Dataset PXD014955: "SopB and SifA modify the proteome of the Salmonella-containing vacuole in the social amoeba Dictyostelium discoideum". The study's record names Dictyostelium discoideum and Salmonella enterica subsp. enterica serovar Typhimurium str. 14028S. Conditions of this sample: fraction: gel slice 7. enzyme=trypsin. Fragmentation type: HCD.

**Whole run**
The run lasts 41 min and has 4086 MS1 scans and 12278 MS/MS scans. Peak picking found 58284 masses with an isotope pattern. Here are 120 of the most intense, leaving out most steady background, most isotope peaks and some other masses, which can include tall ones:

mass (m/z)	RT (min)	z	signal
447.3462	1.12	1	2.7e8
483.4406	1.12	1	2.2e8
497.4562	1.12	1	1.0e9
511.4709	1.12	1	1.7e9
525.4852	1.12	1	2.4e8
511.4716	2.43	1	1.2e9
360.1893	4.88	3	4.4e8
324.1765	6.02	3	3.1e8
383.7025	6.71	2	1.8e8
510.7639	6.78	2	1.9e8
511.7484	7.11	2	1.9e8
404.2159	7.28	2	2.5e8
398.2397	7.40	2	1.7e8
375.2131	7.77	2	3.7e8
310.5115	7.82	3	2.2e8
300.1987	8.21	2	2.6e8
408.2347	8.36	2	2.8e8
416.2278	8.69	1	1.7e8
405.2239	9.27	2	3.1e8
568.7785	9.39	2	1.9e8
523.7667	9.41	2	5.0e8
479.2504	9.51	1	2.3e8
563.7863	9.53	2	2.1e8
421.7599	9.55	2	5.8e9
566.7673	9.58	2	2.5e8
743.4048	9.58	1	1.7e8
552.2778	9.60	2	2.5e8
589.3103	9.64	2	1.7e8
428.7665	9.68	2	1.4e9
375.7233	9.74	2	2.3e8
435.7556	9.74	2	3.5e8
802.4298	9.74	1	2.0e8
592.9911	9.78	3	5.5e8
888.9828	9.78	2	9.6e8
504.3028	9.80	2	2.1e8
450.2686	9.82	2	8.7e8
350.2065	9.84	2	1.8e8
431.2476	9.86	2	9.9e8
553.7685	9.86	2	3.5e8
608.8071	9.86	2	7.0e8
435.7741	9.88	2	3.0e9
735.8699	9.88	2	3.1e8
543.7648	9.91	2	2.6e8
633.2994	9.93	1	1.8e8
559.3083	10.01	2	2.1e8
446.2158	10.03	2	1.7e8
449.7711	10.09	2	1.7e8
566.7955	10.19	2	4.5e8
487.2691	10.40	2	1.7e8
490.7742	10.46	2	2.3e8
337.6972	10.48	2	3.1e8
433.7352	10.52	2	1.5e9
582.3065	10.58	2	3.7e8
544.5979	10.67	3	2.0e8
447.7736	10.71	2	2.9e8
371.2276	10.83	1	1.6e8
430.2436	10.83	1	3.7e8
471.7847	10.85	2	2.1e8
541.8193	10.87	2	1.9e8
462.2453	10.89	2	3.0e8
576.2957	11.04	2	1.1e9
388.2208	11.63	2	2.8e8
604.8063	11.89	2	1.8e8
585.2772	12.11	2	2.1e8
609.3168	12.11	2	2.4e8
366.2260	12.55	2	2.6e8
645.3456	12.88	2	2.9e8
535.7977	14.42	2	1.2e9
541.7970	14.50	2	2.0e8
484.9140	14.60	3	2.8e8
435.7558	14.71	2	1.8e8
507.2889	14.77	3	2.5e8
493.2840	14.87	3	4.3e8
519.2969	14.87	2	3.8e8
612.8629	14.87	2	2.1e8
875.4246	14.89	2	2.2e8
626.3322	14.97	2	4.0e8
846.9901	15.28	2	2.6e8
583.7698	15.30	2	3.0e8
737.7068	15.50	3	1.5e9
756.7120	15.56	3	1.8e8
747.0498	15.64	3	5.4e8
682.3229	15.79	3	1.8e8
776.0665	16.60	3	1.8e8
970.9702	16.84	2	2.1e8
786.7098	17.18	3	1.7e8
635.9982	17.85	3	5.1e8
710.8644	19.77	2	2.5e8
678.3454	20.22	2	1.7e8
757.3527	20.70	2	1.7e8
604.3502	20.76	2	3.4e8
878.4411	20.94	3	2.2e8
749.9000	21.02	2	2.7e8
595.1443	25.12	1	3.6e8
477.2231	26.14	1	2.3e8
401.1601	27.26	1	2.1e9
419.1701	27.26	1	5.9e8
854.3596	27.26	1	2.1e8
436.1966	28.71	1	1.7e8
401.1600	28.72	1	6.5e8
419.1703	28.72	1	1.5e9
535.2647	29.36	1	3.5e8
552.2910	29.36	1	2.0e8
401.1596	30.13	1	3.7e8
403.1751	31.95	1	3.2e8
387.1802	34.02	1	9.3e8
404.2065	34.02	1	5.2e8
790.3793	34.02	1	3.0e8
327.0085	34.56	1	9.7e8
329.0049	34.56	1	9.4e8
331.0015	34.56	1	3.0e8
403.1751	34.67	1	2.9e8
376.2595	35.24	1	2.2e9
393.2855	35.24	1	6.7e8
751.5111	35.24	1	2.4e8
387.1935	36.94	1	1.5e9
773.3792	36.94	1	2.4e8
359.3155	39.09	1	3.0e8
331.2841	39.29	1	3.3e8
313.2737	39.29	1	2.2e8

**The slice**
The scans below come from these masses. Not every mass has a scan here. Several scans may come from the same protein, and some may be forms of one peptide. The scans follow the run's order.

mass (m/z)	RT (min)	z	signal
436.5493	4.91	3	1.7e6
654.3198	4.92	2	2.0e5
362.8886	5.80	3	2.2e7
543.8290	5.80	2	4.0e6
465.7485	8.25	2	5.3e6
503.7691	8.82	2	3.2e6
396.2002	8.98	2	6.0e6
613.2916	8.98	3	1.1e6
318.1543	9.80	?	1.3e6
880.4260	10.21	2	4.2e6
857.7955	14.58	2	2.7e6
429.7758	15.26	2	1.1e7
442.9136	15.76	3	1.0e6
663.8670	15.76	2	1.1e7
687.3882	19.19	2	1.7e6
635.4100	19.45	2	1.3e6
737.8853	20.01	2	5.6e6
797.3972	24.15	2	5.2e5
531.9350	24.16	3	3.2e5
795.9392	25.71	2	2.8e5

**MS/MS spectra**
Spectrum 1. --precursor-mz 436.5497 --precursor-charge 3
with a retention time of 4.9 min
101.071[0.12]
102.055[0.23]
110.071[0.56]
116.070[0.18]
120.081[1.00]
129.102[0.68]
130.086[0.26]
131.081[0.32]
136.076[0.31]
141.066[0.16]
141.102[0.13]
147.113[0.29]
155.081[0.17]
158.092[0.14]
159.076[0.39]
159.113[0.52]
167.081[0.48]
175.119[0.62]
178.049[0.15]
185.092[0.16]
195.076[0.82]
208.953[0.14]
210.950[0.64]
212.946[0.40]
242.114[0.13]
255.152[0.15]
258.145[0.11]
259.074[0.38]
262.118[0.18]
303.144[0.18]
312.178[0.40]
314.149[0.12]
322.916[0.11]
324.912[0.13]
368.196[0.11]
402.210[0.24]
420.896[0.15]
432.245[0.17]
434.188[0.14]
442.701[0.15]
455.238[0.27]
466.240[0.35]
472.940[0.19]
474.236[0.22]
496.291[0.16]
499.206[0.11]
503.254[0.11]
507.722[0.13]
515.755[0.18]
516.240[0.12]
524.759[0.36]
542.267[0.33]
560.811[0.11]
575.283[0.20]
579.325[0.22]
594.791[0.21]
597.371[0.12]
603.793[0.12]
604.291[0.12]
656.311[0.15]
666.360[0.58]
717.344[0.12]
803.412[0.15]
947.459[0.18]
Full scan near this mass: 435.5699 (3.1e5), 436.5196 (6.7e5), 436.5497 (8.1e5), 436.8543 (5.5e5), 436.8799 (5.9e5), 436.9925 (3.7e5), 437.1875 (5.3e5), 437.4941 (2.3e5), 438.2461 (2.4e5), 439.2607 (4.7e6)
Peak labels:
m/z 175.119: y1 +R
m/z 466.240: y3 +YQ
m/z 579.325: y4 +I
m/z 666.360: y5 +S
m/z 803.412: y6 +H
m/z 402.210: y6 2+
m/z 947.459: y8 +GS
m/z 474.236: y8 2+
m/z 524.759: y9 2+ +T
m/z 575.283: y10 2+ +T
m/z 603.793: y11 2+ +G
m/z 159.076: b2 +TG
m/z 158.092: y1-NH3
m/z 515.755: y9-H2O 2+
m/z 516.240: y9-NH3 2+
m/z 594.791: y11-H2O 2+
m/z 141.066: b2-H2O
m/z 242.114: b3-H2O
m/z 131.081: a2
m/z 101.071: imm Q
m/z 110.071: imm H
m/z 136.076: imm Y
m/z 604.291: y11 2+ isotope
Top hit: TGTTGSHSIYQR 99%

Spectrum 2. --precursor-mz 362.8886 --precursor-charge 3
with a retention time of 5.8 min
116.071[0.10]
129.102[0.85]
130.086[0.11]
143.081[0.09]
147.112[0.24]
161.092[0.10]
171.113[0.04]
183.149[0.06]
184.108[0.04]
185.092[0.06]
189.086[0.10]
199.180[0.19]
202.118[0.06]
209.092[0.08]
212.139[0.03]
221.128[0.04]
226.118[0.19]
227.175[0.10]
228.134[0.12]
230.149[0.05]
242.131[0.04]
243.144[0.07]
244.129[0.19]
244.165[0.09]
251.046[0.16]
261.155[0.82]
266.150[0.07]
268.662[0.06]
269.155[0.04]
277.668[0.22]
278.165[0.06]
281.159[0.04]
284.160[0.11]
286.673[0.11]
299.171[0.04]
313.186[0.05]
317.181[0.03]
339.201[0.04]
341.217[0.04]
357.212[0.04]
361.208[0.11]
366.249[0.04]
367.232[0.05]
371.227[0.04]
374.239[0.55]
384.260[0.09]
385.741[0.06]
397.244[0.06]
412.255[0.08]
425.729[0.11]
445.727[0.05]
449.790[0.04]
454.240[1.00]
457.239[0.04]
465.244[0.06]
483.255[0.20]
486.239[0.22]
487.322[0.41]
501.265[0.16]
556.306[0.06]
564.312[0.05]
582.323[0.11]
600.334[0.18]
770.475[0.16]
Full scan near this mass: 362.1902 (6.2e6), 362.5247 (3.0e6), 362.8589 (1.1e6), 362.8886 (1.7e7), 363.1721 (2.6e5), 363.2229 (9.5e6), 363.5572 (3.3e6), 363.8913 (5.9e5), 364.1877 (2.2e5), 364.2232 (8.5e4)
Peak labels:
m/z 147.112: y1 +K
m/z 261.155: y2 +N
m/z 374.239: y3 +I
m/z 487.322: y4 +L
m/z 244.165: y4 2+
m/z 770.475: y7 +PSV
m/z 385.741: y7 2+
m/z 449.790: y8 2+ +K
m/z 189.086: b2 +ST
m/z 317.181: b3 +K
m/z 501.265: b5 +PS
m/z 600.334: b6 +V
m/z 357.212: b7 2+ +L
m/z 129.102: y1-H2O
m/z 130.086: y1-NH3
m/z 243.144: y2-H2O
m/z 244.129: y2-NH3
m/z 299.171: b3-H2O
m/z 483.255: b5-H2O
m/z 242.131: b5-H2O 2+
m/z 582.323: b6-H2O
m/z 161.092: a2
m/z 185.092: int PS
m/z 199.180: int LI-CO
m/z 212.139: int TK-H2O
m/z 227.175: int LI
m/z 228.134: int IN
m/z 230.149: int TK
m/z 266.150: int PSV-H2O
m/z 284.160: int PSV
m/z 313.186: int KPS
m/z 341.217: int LIN
m/z 397.244: int PSVL
m/z 412.255: int KPSV
Top hit: STKPSVLINK 99%

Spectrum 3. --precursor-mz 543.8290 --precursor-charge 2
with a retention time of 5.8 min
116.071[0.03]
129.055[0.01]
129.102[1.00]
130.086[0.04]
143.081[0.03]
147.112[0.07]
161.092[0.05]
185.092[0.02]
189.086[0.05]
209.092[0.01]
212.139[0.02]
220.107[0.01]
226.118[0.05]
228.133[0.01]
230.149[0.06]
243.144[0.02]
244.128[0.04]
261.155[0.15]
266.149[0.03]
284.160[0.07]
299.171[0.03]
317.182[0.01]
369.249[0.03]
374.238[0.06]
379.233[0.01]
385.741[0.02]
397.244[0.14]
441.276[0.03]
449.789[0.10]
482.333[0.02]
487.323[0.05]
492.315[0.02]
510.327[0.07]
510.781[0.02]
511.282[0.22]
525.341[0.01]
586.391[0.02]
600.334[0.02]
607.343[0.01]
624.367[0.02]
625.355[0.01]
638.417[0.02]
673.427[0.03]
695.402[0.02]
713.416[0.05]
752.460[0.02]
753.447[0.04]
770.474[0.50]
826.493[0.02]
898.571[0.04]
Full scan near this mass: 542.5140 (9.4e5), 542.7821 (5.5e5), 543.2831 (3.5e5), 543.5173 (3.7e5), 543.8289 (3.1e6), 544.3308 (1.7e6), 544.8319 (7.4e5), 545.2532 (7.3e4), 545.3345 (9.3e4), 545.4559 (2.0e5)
Same neutral mass as scan 2, in a different charge state and at about the same time. Shared peaks include that scan's b6, y1, y2, y3, y4, y7, y7 2+ and y8 2+.
Peak labels:
m/z 147.112: y1 +K
m/z 261.155: y2 +N
m/z 374.238: y3 +I
m/z 487.323: y4 +L
m/z 586.391: y5 +V
m/z 673.427: y6 +S
m/z 770.474: y7 +P
m/z 385.741: y7 2+
m/z 898.571: y8 +K
m/z 449.789: y8 2+
m/z 189.086: b2 +ST
m/z 317.182: b3 +K
m/z 600.334: b6 +PSV
m/z 713.416: b7 +L
m/z 129.102: y1-H2O
m/z 130.086: y1-NH3
m/z 243.144: y2-H2O
m/z 244.128: y2-NH3
m/z 752.460: y7-H2O
m/z 753.447: y7-NH3
m/z 441.276: y8-NH3 2+
m/z 299.171: b3-H2O
m/z 695.402: b7-H2O
m/z 161.092: a2
m/z 185.092: int PS
m/z 212.139: int TK-H2O
m/z 228.133: int IN
m/z 230.149: int TK
m/z 266.149: int PSV-H2O
m/z 284.160: int PSV
m/z 397.244: int PSVL
m/z 510.327: int PSVLI
m/z 624.367: int PSVLIN
Top hit: STKPSVLINK 99%

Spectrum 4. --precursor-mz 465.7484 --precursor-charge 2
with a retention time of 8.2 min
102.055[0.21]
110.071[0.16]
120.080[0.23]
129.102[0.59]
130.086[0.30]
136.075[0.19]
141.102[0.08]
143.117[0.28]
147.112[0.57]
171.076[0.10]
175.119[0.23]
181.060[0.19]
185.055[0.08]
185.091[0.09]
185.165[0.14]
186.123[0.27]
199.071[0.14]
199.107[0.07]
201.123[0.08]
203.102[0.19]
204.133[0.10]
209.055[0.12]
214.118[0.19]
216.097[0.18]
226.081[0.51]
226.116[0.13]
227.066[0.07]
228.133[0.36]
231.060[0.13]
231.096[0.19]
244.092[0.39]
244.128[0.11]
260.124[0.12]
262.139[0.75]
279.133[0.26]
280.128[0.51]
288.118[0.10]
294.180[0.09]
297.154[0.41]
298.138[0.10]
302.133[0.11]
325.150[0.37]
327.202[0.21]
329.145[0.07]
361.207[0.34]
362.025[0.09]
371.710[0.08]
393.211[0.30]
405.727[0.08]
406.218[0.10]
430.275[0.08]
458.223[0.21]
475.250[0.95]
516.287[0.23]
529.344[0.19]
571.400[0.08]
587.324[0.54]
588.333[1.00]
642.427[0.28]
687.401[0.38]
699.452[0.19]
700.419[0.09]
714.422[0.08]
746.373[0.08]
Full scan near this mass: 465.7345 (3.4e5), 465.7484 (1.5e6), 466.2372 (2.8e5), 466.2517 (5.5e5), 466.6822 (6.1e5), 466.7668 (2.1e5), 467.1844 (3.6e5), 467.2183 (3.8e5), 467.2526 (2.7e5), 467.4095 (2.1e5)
Peak labels:
m/z 147.112: y1 +K
m/z 262.139: y2 +D
m/z 361.207: y3 +V
m/z 475.250: y4 +N
m/z 588.333: y5 +L
m/z 687.401: y6 +V
m/z 244.092: b2 +EN
m/z 129.102: y1-H2O
m/z 130.086: y1-NH3
m/z 244.128: y2-H2O
m/z 458.223: y4-NH3
m/z 226.081: b2-H2O
m/z 227.066: b2-NH3
m/z 325.150: b3-H2O
m/z 102.055: a1
m/z 216.097: a2
m/z 186.123: int NV-CO
m/z 214.118: int NV
m/z 228.133: int LN
m/z 327.202: int NVL
m/z 329.145: int NVD
Top hit: ENVLNVDK 99%

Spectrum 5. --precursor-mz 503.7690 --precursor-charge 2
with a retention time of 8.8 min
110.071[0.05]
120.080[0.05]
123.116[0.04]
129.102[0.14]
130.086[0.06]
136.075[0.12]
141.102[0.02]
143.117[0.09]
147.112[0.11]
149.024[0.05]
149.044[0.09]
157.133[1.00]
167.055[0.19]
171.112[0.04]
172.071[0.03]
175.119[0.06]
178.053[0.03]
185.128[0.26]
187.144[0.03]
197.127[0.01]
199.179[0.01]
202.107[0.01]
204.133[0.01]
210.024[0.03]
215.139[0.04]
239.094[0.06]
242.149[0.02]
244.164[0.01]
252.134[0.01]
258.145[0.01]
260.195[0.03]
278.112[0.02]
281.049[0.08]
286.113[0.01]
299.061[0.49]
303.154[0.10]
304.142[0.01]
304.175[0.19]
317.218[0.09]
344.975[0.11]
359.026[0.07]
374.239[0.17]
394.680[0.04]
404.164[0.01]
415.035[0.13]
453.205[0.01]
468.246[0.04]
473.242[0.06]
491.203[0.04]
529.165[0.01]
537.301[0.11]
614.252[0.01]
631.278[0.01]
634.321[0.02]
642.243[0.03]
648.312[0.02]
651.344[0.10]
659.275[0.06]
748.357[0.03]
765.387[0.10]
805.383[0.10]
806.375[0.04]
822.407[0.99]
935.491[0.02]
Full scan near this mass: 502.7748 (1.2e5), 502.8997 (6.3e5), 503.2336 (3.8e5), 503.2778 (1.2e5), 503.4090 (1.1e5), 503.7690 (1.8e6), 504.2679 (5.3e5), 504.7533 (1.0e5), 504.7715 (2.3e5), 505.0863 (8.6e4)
Peak labels:
m/z 147.112: y1 +K
m/z 260.195: y2 +L
m/z 317.218: y3 +G
m/z 374.239: y4 +G
m/z 537.301: y5 +Y
m/z 651.344: y6 +N
m/z 765.387: y7 +N
m/z 822.407: y8 +G
m/z 935.491: y9 +L
m/z 468.246: y9 2+
m/z 185.128: b2 +AL
m/z 242.149: b3 +G
m/z 129.102: y1-H2O
m/z 130.086: y1-NH3
m/z 634.321: y6-NH3
m/z 748.357: y7-NH3
m/z 805.383: y8-NH3
m/z 453.205: b5-NH3
m/z 157.133: a2
m/z 143.117: int LG-CO
m/z 171.112: int LG
m/z 172.071: int GN
m/z 278.112: int NY
m/z 286.113: int GNN
m/z 136.075: imm Y
Top hit: ALGNNYGGLK 99%

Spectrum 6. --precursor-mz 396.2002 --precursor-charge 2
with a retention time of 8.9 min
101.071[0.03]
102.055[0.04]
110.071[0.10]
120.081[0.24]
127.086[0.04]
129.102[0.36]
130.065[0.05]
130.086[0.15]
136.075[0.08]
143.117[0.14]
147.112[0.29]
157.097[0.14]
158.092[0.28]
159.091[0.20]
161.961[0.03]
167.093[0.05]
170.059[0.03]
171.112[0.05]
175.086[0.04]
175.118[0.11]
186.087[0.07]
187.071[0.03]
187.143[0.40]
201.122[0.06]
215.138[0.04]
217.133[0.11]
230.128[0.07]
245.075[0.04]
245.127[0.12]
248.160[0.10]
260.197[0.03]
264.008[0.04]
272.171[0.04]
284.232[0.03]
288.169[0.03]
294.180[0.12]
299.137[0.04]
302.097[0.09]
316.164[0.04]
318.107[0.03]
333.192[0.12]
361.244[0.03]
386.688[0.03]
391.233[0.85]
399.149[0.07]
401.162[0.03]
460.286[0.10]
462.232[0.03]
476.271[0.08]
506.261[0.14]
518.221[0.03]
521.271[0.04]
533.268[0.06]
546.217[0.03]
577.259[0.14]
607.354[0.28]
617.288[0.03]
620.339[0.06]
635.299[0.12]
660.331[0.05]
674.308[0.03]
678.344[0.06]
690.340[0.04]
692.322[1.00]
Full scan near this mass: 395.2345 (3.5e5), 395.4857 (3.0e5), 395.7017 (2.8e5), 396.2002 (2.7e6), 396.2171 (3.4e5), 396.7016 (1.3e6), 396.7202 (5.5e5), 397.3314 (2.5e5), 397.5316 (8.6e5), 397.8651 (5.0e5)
Peak labels:
m/z 147.112: y1 +K
m/z 294.180: y2 +F
m/z 391.233: y3 +P
m/z 506.261: y4 +D
m/z 635.299: y5 +E
m/z 692.322: y6 +G
m/z 157.097: b2 +VG
m/z 401.162: b4 +ED
m/z 130.086: y1-NH3
m/z 617.288: y5-H2O
m/z 674.308: y6-H2O
m/z 129.102: a2
m/z 187.071: int GE
m/z 217.133: int PF-CO
m/z 245.075: int ED
m/z 245.127: int PF
m/z 302.097: int GED
m/z 399.149: int GEDP
m/z 102.055: imm E
m/z 120.081: imm F
Top hit: VGEDPFK 99%

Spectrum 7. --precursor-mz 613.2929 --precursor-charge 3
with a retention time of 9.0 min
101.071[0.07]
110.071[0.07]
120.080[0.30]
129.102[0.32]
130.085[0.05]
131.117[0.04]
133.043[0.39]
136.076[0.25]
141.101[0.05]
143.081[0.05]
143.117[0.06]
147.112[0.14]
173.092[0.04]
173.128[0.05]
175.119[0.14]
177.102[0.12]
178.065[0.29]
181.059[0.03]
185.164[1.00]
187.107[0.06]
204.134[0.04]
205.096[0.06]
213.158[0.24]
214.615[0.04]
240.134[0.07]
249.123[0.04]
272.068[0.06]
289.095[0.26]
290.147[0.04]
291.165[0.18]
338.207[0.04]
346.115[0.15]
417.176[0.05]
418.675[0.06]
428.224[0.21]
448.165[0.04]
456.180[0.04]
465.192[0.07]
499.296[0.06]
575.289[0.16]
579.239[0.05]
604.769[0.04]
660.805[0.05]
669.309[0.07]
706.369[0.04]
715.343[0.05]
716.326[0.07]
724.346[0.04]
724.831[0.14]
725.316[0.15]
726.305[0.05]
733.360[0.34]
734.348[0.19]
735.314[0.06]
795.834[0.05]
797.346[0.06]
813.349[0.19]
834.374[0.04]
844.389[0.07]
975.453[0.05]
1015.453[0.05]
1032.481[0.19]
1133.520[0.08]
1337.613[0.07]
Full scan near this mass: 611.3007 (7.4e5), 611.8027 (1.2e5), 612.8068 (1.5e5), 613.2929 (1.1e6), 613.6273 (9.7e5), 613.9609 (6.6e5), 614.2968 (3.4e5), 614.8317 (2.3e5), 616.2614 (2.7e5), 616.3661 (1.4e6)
Peak labels:
m/z 147.112: y1 +K
m/z 428.224: y3 +H(+57.02)S
m/z 214.615: y3 2+
m/z 575.289: y4 +F
m/z 733.360: y6 +GT
m/z 975.453: y8 +NQ
m/z 1032.481: y9 +G
m/z 1133.520: y10 +T
m/z 1337.613: y12 +GF
m/z 669.309: y12 2+
m/z 813.349: y14 2+ +C(+57.02)Q
m/z 213.158: b2 +VI
m/z 129.102: y1-H2O
m/z 130.085: y1-NH3
m/z 715.343: y6-H2O
m/z 716.326: y6-NH3
m/z 844.389: y7-NH3
m/z 1015.453: y9-NH3
m/z 660.805: y12-NH3 2+
m/z 724.346: y13-H2O 2+
m/z 724.831: y13-NH3 2+
m/z 185.164: a2
m/z 177.102: int GF-CO
m/z 205.096: int GF
m/z 249.123: int FT
m/z 289.095: int C(+57.02)Q
m/z 346.115: int C(+57.02)QG
m/z 101.071: imm Q
m/z 110.071: imm H
m/z 120.080: imm F
m/z 133.043: imm C(cam)
Top hit: VIC(+57.02)QGFTGNQGTFH(+57.02)SK 40% or VIC(+57.02)QGFTGNQGTFHSK(+57.02) 15%

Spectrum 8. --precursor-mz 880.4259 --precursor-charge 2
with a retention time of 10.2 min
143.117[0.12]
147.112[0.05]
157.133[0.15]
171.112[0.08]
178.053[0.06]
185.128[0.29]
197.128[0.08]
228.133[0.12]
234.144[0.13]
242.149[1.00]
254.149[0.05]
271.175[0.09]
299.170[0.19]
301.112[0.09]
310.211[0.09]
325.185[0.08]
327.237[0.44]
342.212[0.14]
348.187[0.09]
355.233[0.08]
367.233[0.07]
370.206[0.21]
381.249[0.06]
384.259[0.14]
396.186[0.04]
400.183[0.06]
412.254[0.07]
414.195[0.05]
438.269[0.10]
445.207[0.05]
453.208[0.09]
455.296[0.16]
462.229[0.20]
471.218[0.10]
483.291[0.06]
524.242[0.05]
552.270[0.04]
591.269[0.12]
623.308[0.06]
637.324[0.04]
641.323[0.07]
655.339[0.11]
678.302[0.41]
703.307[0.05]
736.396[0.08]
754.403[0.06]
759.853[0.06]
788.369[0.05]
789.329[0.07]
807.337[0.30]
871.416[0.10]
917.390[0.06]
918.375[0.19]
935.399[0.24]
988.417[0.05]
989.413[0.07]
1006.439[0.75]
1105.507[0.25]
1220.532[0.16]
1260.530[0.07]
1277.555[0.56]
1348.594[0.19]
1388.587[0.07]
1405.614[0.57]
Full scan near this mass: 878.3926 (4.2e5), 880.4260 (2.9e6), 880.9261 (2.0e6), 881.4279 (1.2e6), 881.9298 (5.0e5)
Peak labels:
m/z 147.112: y1 +K
m/z 234.144: y2 +S
m/z 348.187: y3 +N
m/z 462.229: y4 +N
m/z 591.269: y5 +E
m/z 678.302: y6 +S
m/z 807.337: y7 +E
m/z 935.399: y8 +Q
m/z 1006.439: y9 +A
m/z 1105.507: y10 +V
m/z 1220.532: y11 +D
m/z 1277.555: y12 +G
m/z 1348.594: y13 +A
m/z 1405.614: y14 +G
m/z 703.307: y14 2+
m/z 759.853: y15 2+ +L
m/z 788.369: y16 2+ +G
m/z 185.128: b2 +LA
m/z 242.149: b3 +G
m/z 355.233: b4 +L
m/z 412.254: b5 +G
m/z 483.291: b6 +A
m/z 655.339: b8 +GD
m/z 754.403: b9 +V
m/z 445.207: y4-NH3
m/z 789.329: y7-H2O
m/z 917.390: y8-H2O
m/z 918.375: y8-NH3
m/z 989.413: y9-NH3
m/z 1260.530: y12-NH3
m/z 1388.587: y14-NH3
m/z 637.324: b8-H2O
m/z 736.396: b9-H2O
m/z 157.133: a2
m/z 327.237: a4
m/z 384.259: a5
m/z 455.296: a6
m/z 871.416: precursor-H2O 2+
m/z 143.117: int GL-CO
m/z 171.112: int GL
m/z 228.133: int GLG
m/z 299.170: int VAQ
m/z 301.112: int GAGD
m/z 414.195: int DVAQ
Top hit: LAGLGAGDVAQESENNSK 99%

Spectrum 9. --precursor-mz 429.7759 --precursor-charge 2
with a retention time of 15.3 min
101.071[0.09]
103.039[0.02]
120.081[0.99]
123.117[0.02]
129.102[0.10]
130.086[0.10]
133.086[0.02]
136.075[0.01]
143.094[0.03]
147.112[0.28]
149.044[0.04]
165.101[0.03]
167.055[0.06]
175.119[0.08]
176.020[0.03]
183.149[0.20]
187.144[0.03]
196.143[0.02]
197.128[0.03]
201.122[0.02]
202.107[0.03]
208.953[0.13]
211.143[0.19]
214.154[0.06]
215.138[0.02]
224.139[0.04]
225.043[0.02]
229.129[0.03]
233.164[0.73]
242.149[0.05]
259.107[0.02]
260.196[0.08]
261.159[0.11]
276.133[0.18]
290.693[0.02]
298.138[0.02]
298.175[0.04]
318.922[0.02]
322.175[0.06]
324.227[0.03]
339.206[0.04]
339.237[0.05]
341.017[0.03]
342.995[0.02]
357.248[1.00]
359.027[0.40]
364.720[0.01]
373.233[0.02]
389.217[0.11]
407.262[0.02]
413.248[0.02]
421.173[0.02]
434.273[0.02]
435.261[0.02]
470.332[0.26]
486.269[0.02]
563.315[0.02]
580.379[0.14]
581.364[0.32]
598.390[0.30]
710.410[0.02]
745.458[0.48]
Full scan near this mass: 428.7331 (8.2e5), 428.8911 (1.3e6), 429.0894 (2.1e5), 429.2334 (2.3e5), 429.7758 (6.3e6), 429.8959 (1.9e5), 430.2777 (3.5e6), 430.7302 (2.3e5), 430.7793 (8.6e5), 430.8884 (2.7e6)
Peak labels:
m/z 147.112: y1 +K
m/z 260.196: y2 +I
m/z 357.248: y3 +P
m/z 470.332: y4 +L
m/z 598.390: y5 +Q
m/z 745.458: y6 +F
m/z 373.233: y6 2+
m/z 261.159: b2 +LF
m/z 389.217: b3 +Q
m/z 129.102: y1-H2O
m/z 130.086: y1-NH3
m/z 339.237: y3-H2O
m/z 581.364: y5-NH3
m/z 364.720: y6-NH3 2+
m/z 233.164: a2
m/z 183.149: int LP-CO
m/z 211.143: int LP
m/z 214.154: int QL-CO
m/z 242.149: int QL
m/z 276.133: int FQ
m/z 324.227: int LPI
m/z 486.269: int FQLP
m/z 101.071: imm Q
m/z 120.081: imm F
Top hit: LFQLPIK 95%

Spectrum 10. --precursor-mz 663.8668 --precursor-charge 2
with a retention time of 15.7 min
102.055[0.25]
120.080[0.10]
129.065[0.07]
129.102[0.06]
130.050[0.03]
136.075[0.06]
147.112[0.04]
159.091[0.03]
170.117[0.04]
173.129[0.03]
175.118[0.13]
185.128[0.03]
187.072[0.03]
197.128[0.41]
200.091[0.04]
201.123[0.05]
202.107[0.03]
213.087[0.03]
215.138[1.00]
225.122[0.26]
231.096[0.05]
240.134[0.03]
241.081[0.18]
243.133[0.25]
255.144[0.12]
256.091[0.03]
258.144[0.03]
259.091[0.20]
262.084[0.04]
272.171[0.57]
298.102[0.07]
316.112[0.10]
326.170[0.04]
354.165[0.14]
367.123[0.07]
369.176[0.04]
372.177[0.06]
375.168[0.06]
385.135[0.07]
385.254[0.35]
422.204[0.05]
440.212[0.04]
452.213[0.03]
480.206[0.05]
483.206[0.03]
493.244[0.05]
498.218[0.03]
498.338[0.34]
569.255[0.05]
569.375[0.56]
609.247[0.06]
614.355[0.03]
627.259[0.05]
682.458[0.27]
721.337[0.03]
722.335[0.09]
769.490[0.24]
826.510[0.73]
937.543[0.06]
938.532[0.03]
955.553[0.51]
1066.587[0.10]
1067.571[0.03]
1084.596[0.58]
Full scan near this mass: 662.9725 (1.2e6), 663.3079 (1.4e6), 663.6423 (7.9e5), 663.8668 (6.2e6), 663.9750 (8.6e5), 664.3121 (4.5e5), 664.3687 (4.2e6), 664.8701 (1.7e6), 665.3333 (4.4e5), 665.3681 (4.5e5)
Peak labels:
m/z 175.118: y1 +R
m/z 272.171: y2 +P
m/z 385.254: y3 +L
m/z 498.338: y4 +L
m/z 569.375: y5 +A
m/z 682.458: y6 +L
m/z 769.490: y7 +S
m/z 826.510: y8 +G
m/z 955.553: y9 +E
m/z 1084.596: y10 +E
m/z 243.133: b2 +EI
m/z 372.177: b3 +E
m/z 255.144: y2-NH3
m/z 937.543: y9-H2O
m/z 938.532: y9-NH3
m/z 1066.587: y10-H2O
m/z 1067.571: y10-NH3
m/z 225.122: b2-H2O
m/z 354.165: b3-H2O
m/z 483.206: b4-H2O
m/z 627.259: b6-H2O
m/z 102.055: a1
m/z 215.138: a2
m/z 173.129: int SL-CO
m/z 185.128: int LA
m/z 187.072: int EG
m/z 201.123: int SL
m/z 231.096: int EE-CO
m/z 240.134: int GSL-H2O
m/z 241.081: int EE-H2O
m/z 258.144: int GSL
m/z 259.091: int EE
m/z 298.102: int EEG-H2O
m/z 316.112: int EEG
Top hit: EIEEGSLALLPR 99%

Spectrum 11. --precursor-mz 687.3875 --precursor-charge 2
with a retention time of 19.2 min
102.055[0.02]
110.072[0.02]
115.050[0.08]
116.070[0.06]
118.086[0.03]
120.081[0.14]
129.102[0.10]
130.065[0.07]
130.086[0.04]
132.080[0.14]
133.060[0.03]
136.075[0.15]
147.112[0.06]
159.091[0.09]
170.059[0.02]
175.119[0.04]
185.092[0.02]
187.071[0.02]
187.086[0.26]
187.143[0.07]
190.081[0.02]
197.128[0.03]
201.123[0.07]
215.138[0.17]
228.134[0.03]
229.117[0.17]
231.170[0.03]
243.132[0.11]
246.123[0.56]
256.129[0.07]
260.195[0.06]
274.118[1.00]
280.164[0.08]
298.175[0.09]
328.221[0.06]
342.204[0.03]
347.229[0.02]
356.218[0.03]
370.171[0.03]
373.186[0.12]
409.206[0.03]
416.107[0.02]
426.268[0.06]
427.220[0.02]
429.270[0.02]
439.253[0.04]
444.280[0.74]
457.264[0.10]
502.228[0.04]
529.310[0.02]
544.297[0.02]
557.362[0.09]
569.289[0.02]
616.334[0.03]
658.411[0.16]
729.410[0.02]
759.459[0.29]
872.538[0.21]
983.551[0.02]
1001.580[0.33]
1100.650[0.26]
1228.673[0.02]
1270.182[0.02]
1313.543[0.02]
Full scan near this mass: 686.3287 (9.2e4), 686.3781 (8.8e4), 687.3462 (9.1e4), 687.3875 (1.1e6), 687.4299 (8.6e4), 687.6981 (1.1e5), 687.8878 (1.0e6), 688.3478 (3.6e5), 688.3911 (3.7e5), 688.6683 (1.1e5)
Peak labels:
m/z 147.112: y1 +K
m/z 260.195: y2 +L
m/z 347.229: y3 +S
m/z 444.280: y4 +P
m/z 557.362: y5 +L
m/z 658.411: y6 +T
m/z 759.459: y7 +T
m/z 872.538: y8 +L
m/z 1001.580: y9 +E
m/z 1100.650: y10 +V
m/z 274.118: b2 +SW
m/z 373.186: b3 +V
m/z 502.228: b4 +E
m/z 129.102: y1-H2O
m/z 130.086: y1-NH3
m/z 426.268: y4-H2O
m/z 246.123: a2
m/z 185.092: int PS
m/z 187.143: int LT-CO
m/z 197.128: int LT-H2O
m/z 201.123: int SL
m/z 215.138: int LT
m/z 229.117: int VE
m/z 243.132: int EL
m/z 280.164: int LPS-H2O
m/z 298.175: int LPS
m/z 429.270: int LTTL
m/z 102.055: imm E
m/z 159.091: imm W
Top hit: SWVELTTLPSLK 99%

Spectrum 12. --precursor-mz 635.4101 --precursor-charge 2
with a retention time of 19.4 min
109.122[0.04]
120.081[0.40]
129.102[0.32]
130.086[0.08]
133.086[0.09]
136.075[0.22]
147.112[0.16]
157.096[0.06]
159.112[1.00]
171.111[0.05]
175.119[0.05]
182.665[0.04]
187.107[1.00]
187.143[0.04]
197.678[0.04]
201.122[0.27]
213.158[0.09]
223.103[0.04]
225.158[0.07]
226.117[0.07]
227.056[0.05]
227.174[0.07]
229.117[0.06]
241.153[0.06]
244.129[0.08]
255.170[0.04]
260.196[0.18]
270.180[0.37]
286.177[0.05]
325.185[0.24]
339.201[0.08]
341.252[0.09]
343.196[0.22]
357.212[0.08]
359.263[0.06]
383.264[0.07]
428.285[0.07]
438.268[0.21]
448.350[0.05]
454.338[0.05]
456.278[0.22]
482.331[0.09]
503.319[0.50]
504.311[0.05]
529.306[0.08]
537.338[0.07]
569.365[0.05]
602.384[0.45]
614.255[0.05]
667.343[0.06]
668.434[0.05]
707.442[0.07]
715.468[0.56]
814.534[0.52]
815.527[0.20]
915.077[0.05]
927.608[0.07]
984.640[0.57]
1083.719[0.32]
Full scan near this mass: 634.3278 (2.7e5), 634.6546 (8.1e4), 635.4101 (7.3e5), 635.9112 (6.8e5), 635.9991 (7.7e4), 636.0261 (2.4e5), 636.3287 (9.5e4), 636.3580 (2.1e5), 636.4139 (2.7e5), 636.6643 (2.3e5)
Peak labels:
m/z 147.112: y1 +K
m/z 260.196: y2 +I
m/z 359.263: y3 +V
m/z 503.319: y5 +GS
m/z 602.384: y6 +V
m/z 715.468: y7 +L
m/z 814.534: y8 +V
m/z 984.640: y10 +GL
m/z 1083.719: y11 +V
m/z 187.107: b2 +SV
m/z 286.177: b3 +V
m/z 343.196: b4 +G
m/z 456.278: b5 +L
m/z 668.434: b7 +VL
m/z 129.102: y1-H2O
m/z 130.086: y1-NH3
m/z 341.252: y3-H2O
m/z 428.285: y4-H2O
m/z 325.185: b4-H2O
m/z 438.268: b5-H2O
m/z 537.338: b6-H2O
m/z 159.112: a2
m/z 157.096: int VG
m/z 171.111: int GL
m/z 213.158: int LV
m/z 226.117: int VGS-H2O
m/z 244.129: int VGS
m/z 270.180: int VGL
m/z 357.212: int LVGS
m/z 383.264: int GLVL
Top hit: SVVGLVLVGSVIK 99%

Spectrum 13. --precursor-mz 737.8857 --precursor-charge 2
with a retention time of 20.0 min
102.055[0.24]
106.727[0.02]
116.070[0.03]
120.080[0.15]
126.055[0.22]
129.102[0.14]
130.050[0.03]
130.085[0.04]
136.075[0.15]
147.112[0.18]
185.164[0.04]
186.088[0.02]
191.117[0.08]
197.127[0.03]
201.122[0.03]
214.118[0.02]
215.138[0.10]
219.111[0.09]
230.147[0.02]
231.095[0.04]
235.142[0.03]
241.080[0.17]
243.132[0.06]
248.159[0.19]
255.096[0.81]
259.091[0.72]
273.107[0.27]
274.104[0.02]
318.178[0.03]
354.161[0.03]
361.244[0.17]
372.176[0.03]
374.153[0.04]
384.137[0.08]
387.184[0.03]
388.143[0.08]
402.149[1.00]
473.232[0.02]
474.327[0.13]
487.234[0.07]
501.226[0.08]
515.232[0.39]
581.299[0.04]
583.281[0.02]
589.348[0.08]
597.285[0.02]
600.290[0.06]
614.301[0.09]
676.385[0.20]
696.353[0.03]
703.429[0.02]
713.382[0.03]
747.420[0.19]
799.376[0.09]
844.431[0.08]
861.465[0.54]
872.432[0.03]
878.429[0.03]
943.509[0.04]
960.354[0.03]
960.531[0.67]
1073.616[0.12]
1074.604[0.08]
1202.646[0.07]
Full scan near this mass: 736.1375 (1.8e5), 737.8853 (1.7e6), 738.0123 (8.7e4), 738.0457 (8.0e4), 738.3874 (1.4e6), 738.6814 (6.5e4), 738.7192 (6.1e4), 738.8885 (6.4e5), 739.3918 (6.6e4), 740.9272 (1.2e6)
Peak labels:
m/z 147.112: y1 +K
m/z 248.159: y2 +T
m/z 361.244: y3 +L
m/z 474.327: y4 +I
m/z 589.348: y5 +D
m/z 676.385: y6 +S
m/z 747.420: y7 +A
m/z 861.465: y8 +N
m/z 960.531: y9 +V
m/z 1073.616: y10 +I
m/z 1202.646: y11 +E
m/z 273.107: b2 +(+42.01)-TE
m/z 402.149: b3 +E
m/z 515.232: b4 +I
m/z 614.301: b5 +V
m/z 799.376: b7 +NA
m/z 129.102: y1-H2O
m/z 130.085: y1-NH3
m/z 230.147: y2-H2O
m/z 844.431: y8-NH3
m/z 943.509: y9-NH3
m/z 255.096: b2-H2O
m/z 384.137: b3-H2O
m/z 116.070: a1
m/z 374.153: a3
m/z 487.234: a4
m/z 186.088: int NA
m/z 197.127: int LT-H2O
m/z 214.118: int VN
m/z 215.138: int LT
m/z 231.095: int EE-CO
m/z 241.080: int EE-H2O
m/z 243.132: int EI
m/z 259.091: int EE
m/z 274.104: int ASD
m/z 372.176: int EEI
m/z 387.184: int ASDI
m/z 388.143: int NASD
m/z 102.055: imm E
Top hit: (+42.01)-TEEIVNASDILTK 99%

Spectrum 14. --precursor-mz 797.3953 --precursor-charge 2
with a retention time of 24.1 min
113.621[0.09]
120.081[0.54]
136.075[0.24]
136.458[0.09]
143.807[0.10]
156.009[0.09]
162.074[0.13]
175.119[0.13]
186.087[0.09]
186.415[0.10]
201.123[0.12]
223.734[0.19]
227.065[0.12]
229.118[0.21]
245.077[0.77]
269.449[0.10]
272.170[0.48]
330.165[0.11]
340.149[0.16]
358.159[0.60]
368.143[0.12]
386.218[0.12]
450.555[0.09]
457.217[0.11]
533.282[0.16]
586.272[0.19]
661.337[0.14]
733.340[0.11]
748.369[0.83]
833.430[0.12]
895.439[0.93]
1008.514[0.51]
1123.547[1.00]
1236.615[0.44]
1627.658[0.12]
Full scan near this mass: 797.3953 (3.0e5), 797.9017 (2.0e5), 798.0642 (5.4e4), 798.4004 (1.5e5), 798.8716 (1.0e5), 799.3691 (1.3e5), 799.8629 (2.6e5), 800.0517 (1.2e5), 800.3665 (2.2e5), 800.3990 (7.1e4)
Peak labels:
m/z 175.119: y1 +R
m/z 272.170: y2 +P
m/z 386.218: y3 +N
m/z 533.282: y4 +F
m/z 661.337: y5 +Q
m/z 748.369: y6 +S
m/z 895.439: y7 +F
m/z 1008.514: y8 +L
m/z 1123.547: y9 +D
m/z 1236.615: y10 +I
m/z 245.077: b2 +ED
m/z 358.159: b3 +I
m/z 586.272: b5 +ID
m/z 227.065: b2-H2O
m/z 340.149: b3-H2O
m/z 330.165: a3
m/z 201.123: int DI-CO
m/z 229.118: int DI
m/z 120.081: imm F
Top hit: EDIIDLFSQFNPR 99%

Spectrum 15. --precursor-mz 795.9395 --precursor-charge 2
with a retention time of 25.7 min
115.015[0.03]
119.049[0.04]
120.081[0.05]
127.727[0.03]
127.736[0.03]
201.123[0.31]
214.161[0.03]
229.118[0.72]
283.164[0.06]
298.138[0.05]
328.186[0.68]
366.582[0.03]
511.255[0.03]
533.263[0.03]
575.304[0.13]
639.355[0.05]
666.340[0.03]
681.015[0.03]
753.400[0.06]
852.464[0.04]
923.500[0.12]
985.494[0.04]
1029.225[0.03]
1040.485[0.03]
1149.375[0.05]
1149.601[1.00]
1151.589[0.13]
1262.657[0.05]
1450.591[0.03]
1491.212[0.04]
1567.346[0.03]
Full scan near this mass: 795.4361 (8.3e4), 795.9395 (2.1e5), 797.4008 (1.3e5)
Peak labels:
m/z 639.355: y5
m/z 753.400: y6 +N
m/z 852.464: y7 +V
m/z 923.500: y8 +A
m/z 1149.601: y10 +PE
m/z 575.304: y10 2+
m/z 229.118: b2 +DI
m/z 328.186: b3 +V
m/z 201.123: a2
m/z 298.138: int PEA
m/z 120.081: imm F
Top hit: DIVIPEAVNFFLGR isolated at M+1 99%

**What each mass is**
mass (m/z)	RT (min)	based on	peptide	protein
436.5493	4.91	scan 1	TGTTGSHSIYQR	GTPase-activating Rap/Ran-GAP domain-like protein 3 (Q54Q75)
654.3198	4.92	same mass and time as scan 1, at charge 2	TGTTGSHSIYQR	GTPase-activating Rap/Ran-GAP domain-like protein 3 (Q54Q75)
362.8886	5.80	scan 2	STKPSVLINK	scsA
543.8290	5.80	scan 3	STKPSVLINK	scsA
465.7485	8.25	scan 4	ENVLNVDK	rrs1
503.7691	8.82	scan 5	ALGNNYGGLK	GTPase-activating Rap/Ran-GAP domain-like protein 3 (Q54Q75)
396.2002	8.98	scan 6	VGEDPFK	rrs1
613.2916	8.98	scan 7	VIC(+57.02)QGFTGNQGTFH(+57.02)SK (only a guess)	scsA, if the peptide is right
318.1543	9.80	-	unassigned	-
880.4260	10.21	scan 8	LAGLGAGDVAQESENNSK	rrs1
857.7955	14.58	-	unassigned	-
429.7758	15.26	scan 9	LFQLPIK	rrs1
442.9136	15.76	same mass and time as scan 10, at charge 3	EIEEGSLALLPR	rrs1
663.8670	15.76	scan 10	EIEEGSLALLPR	rrs1
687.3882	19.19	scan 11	SWVELTTLPSLK	DDB_G0270324
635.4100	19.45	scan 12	SVVGLVLVGSVIK	DDB_G0270324
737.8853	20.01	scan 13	(+42.01)-TEEIVNASDILTK	rrs1
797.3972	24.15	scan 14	EDIIDLFSQFNPR	DDB_G0270324
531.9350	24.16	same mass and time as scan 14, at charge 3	EDIIDLFSQFNPR	DDB_G0270324
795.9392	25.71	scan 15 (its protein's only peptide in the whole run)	DIVIPEAVNFFLGR isolated at M+1	nap1 (rests on one peptide)

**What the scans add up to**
- Scans 1 and 5: 2 peptides of GTPase-activating Rap/Ran-GAP domain-like protein 3 (DDB_G0284065, Q54Q75). These scans cover residues 122-131 and 208-219 of its 366 residues.
- Scans 4, 6, 8, 9, 10 and 13: 6 peptides of Ribosome biogenesis regulatory protein homolog (rrs1, Q869Q2). These scans cover residues 2-14, 70-88, 160-166, 251-268 and 277-284 of its 317 residues.
- Scans 11, 12 and 14: 3 peptides of NDRG-like protein (DDB_G0270324, Q55BX3). These scans cover residues 155-167, 177-188 and 266-278 of its 326 residues.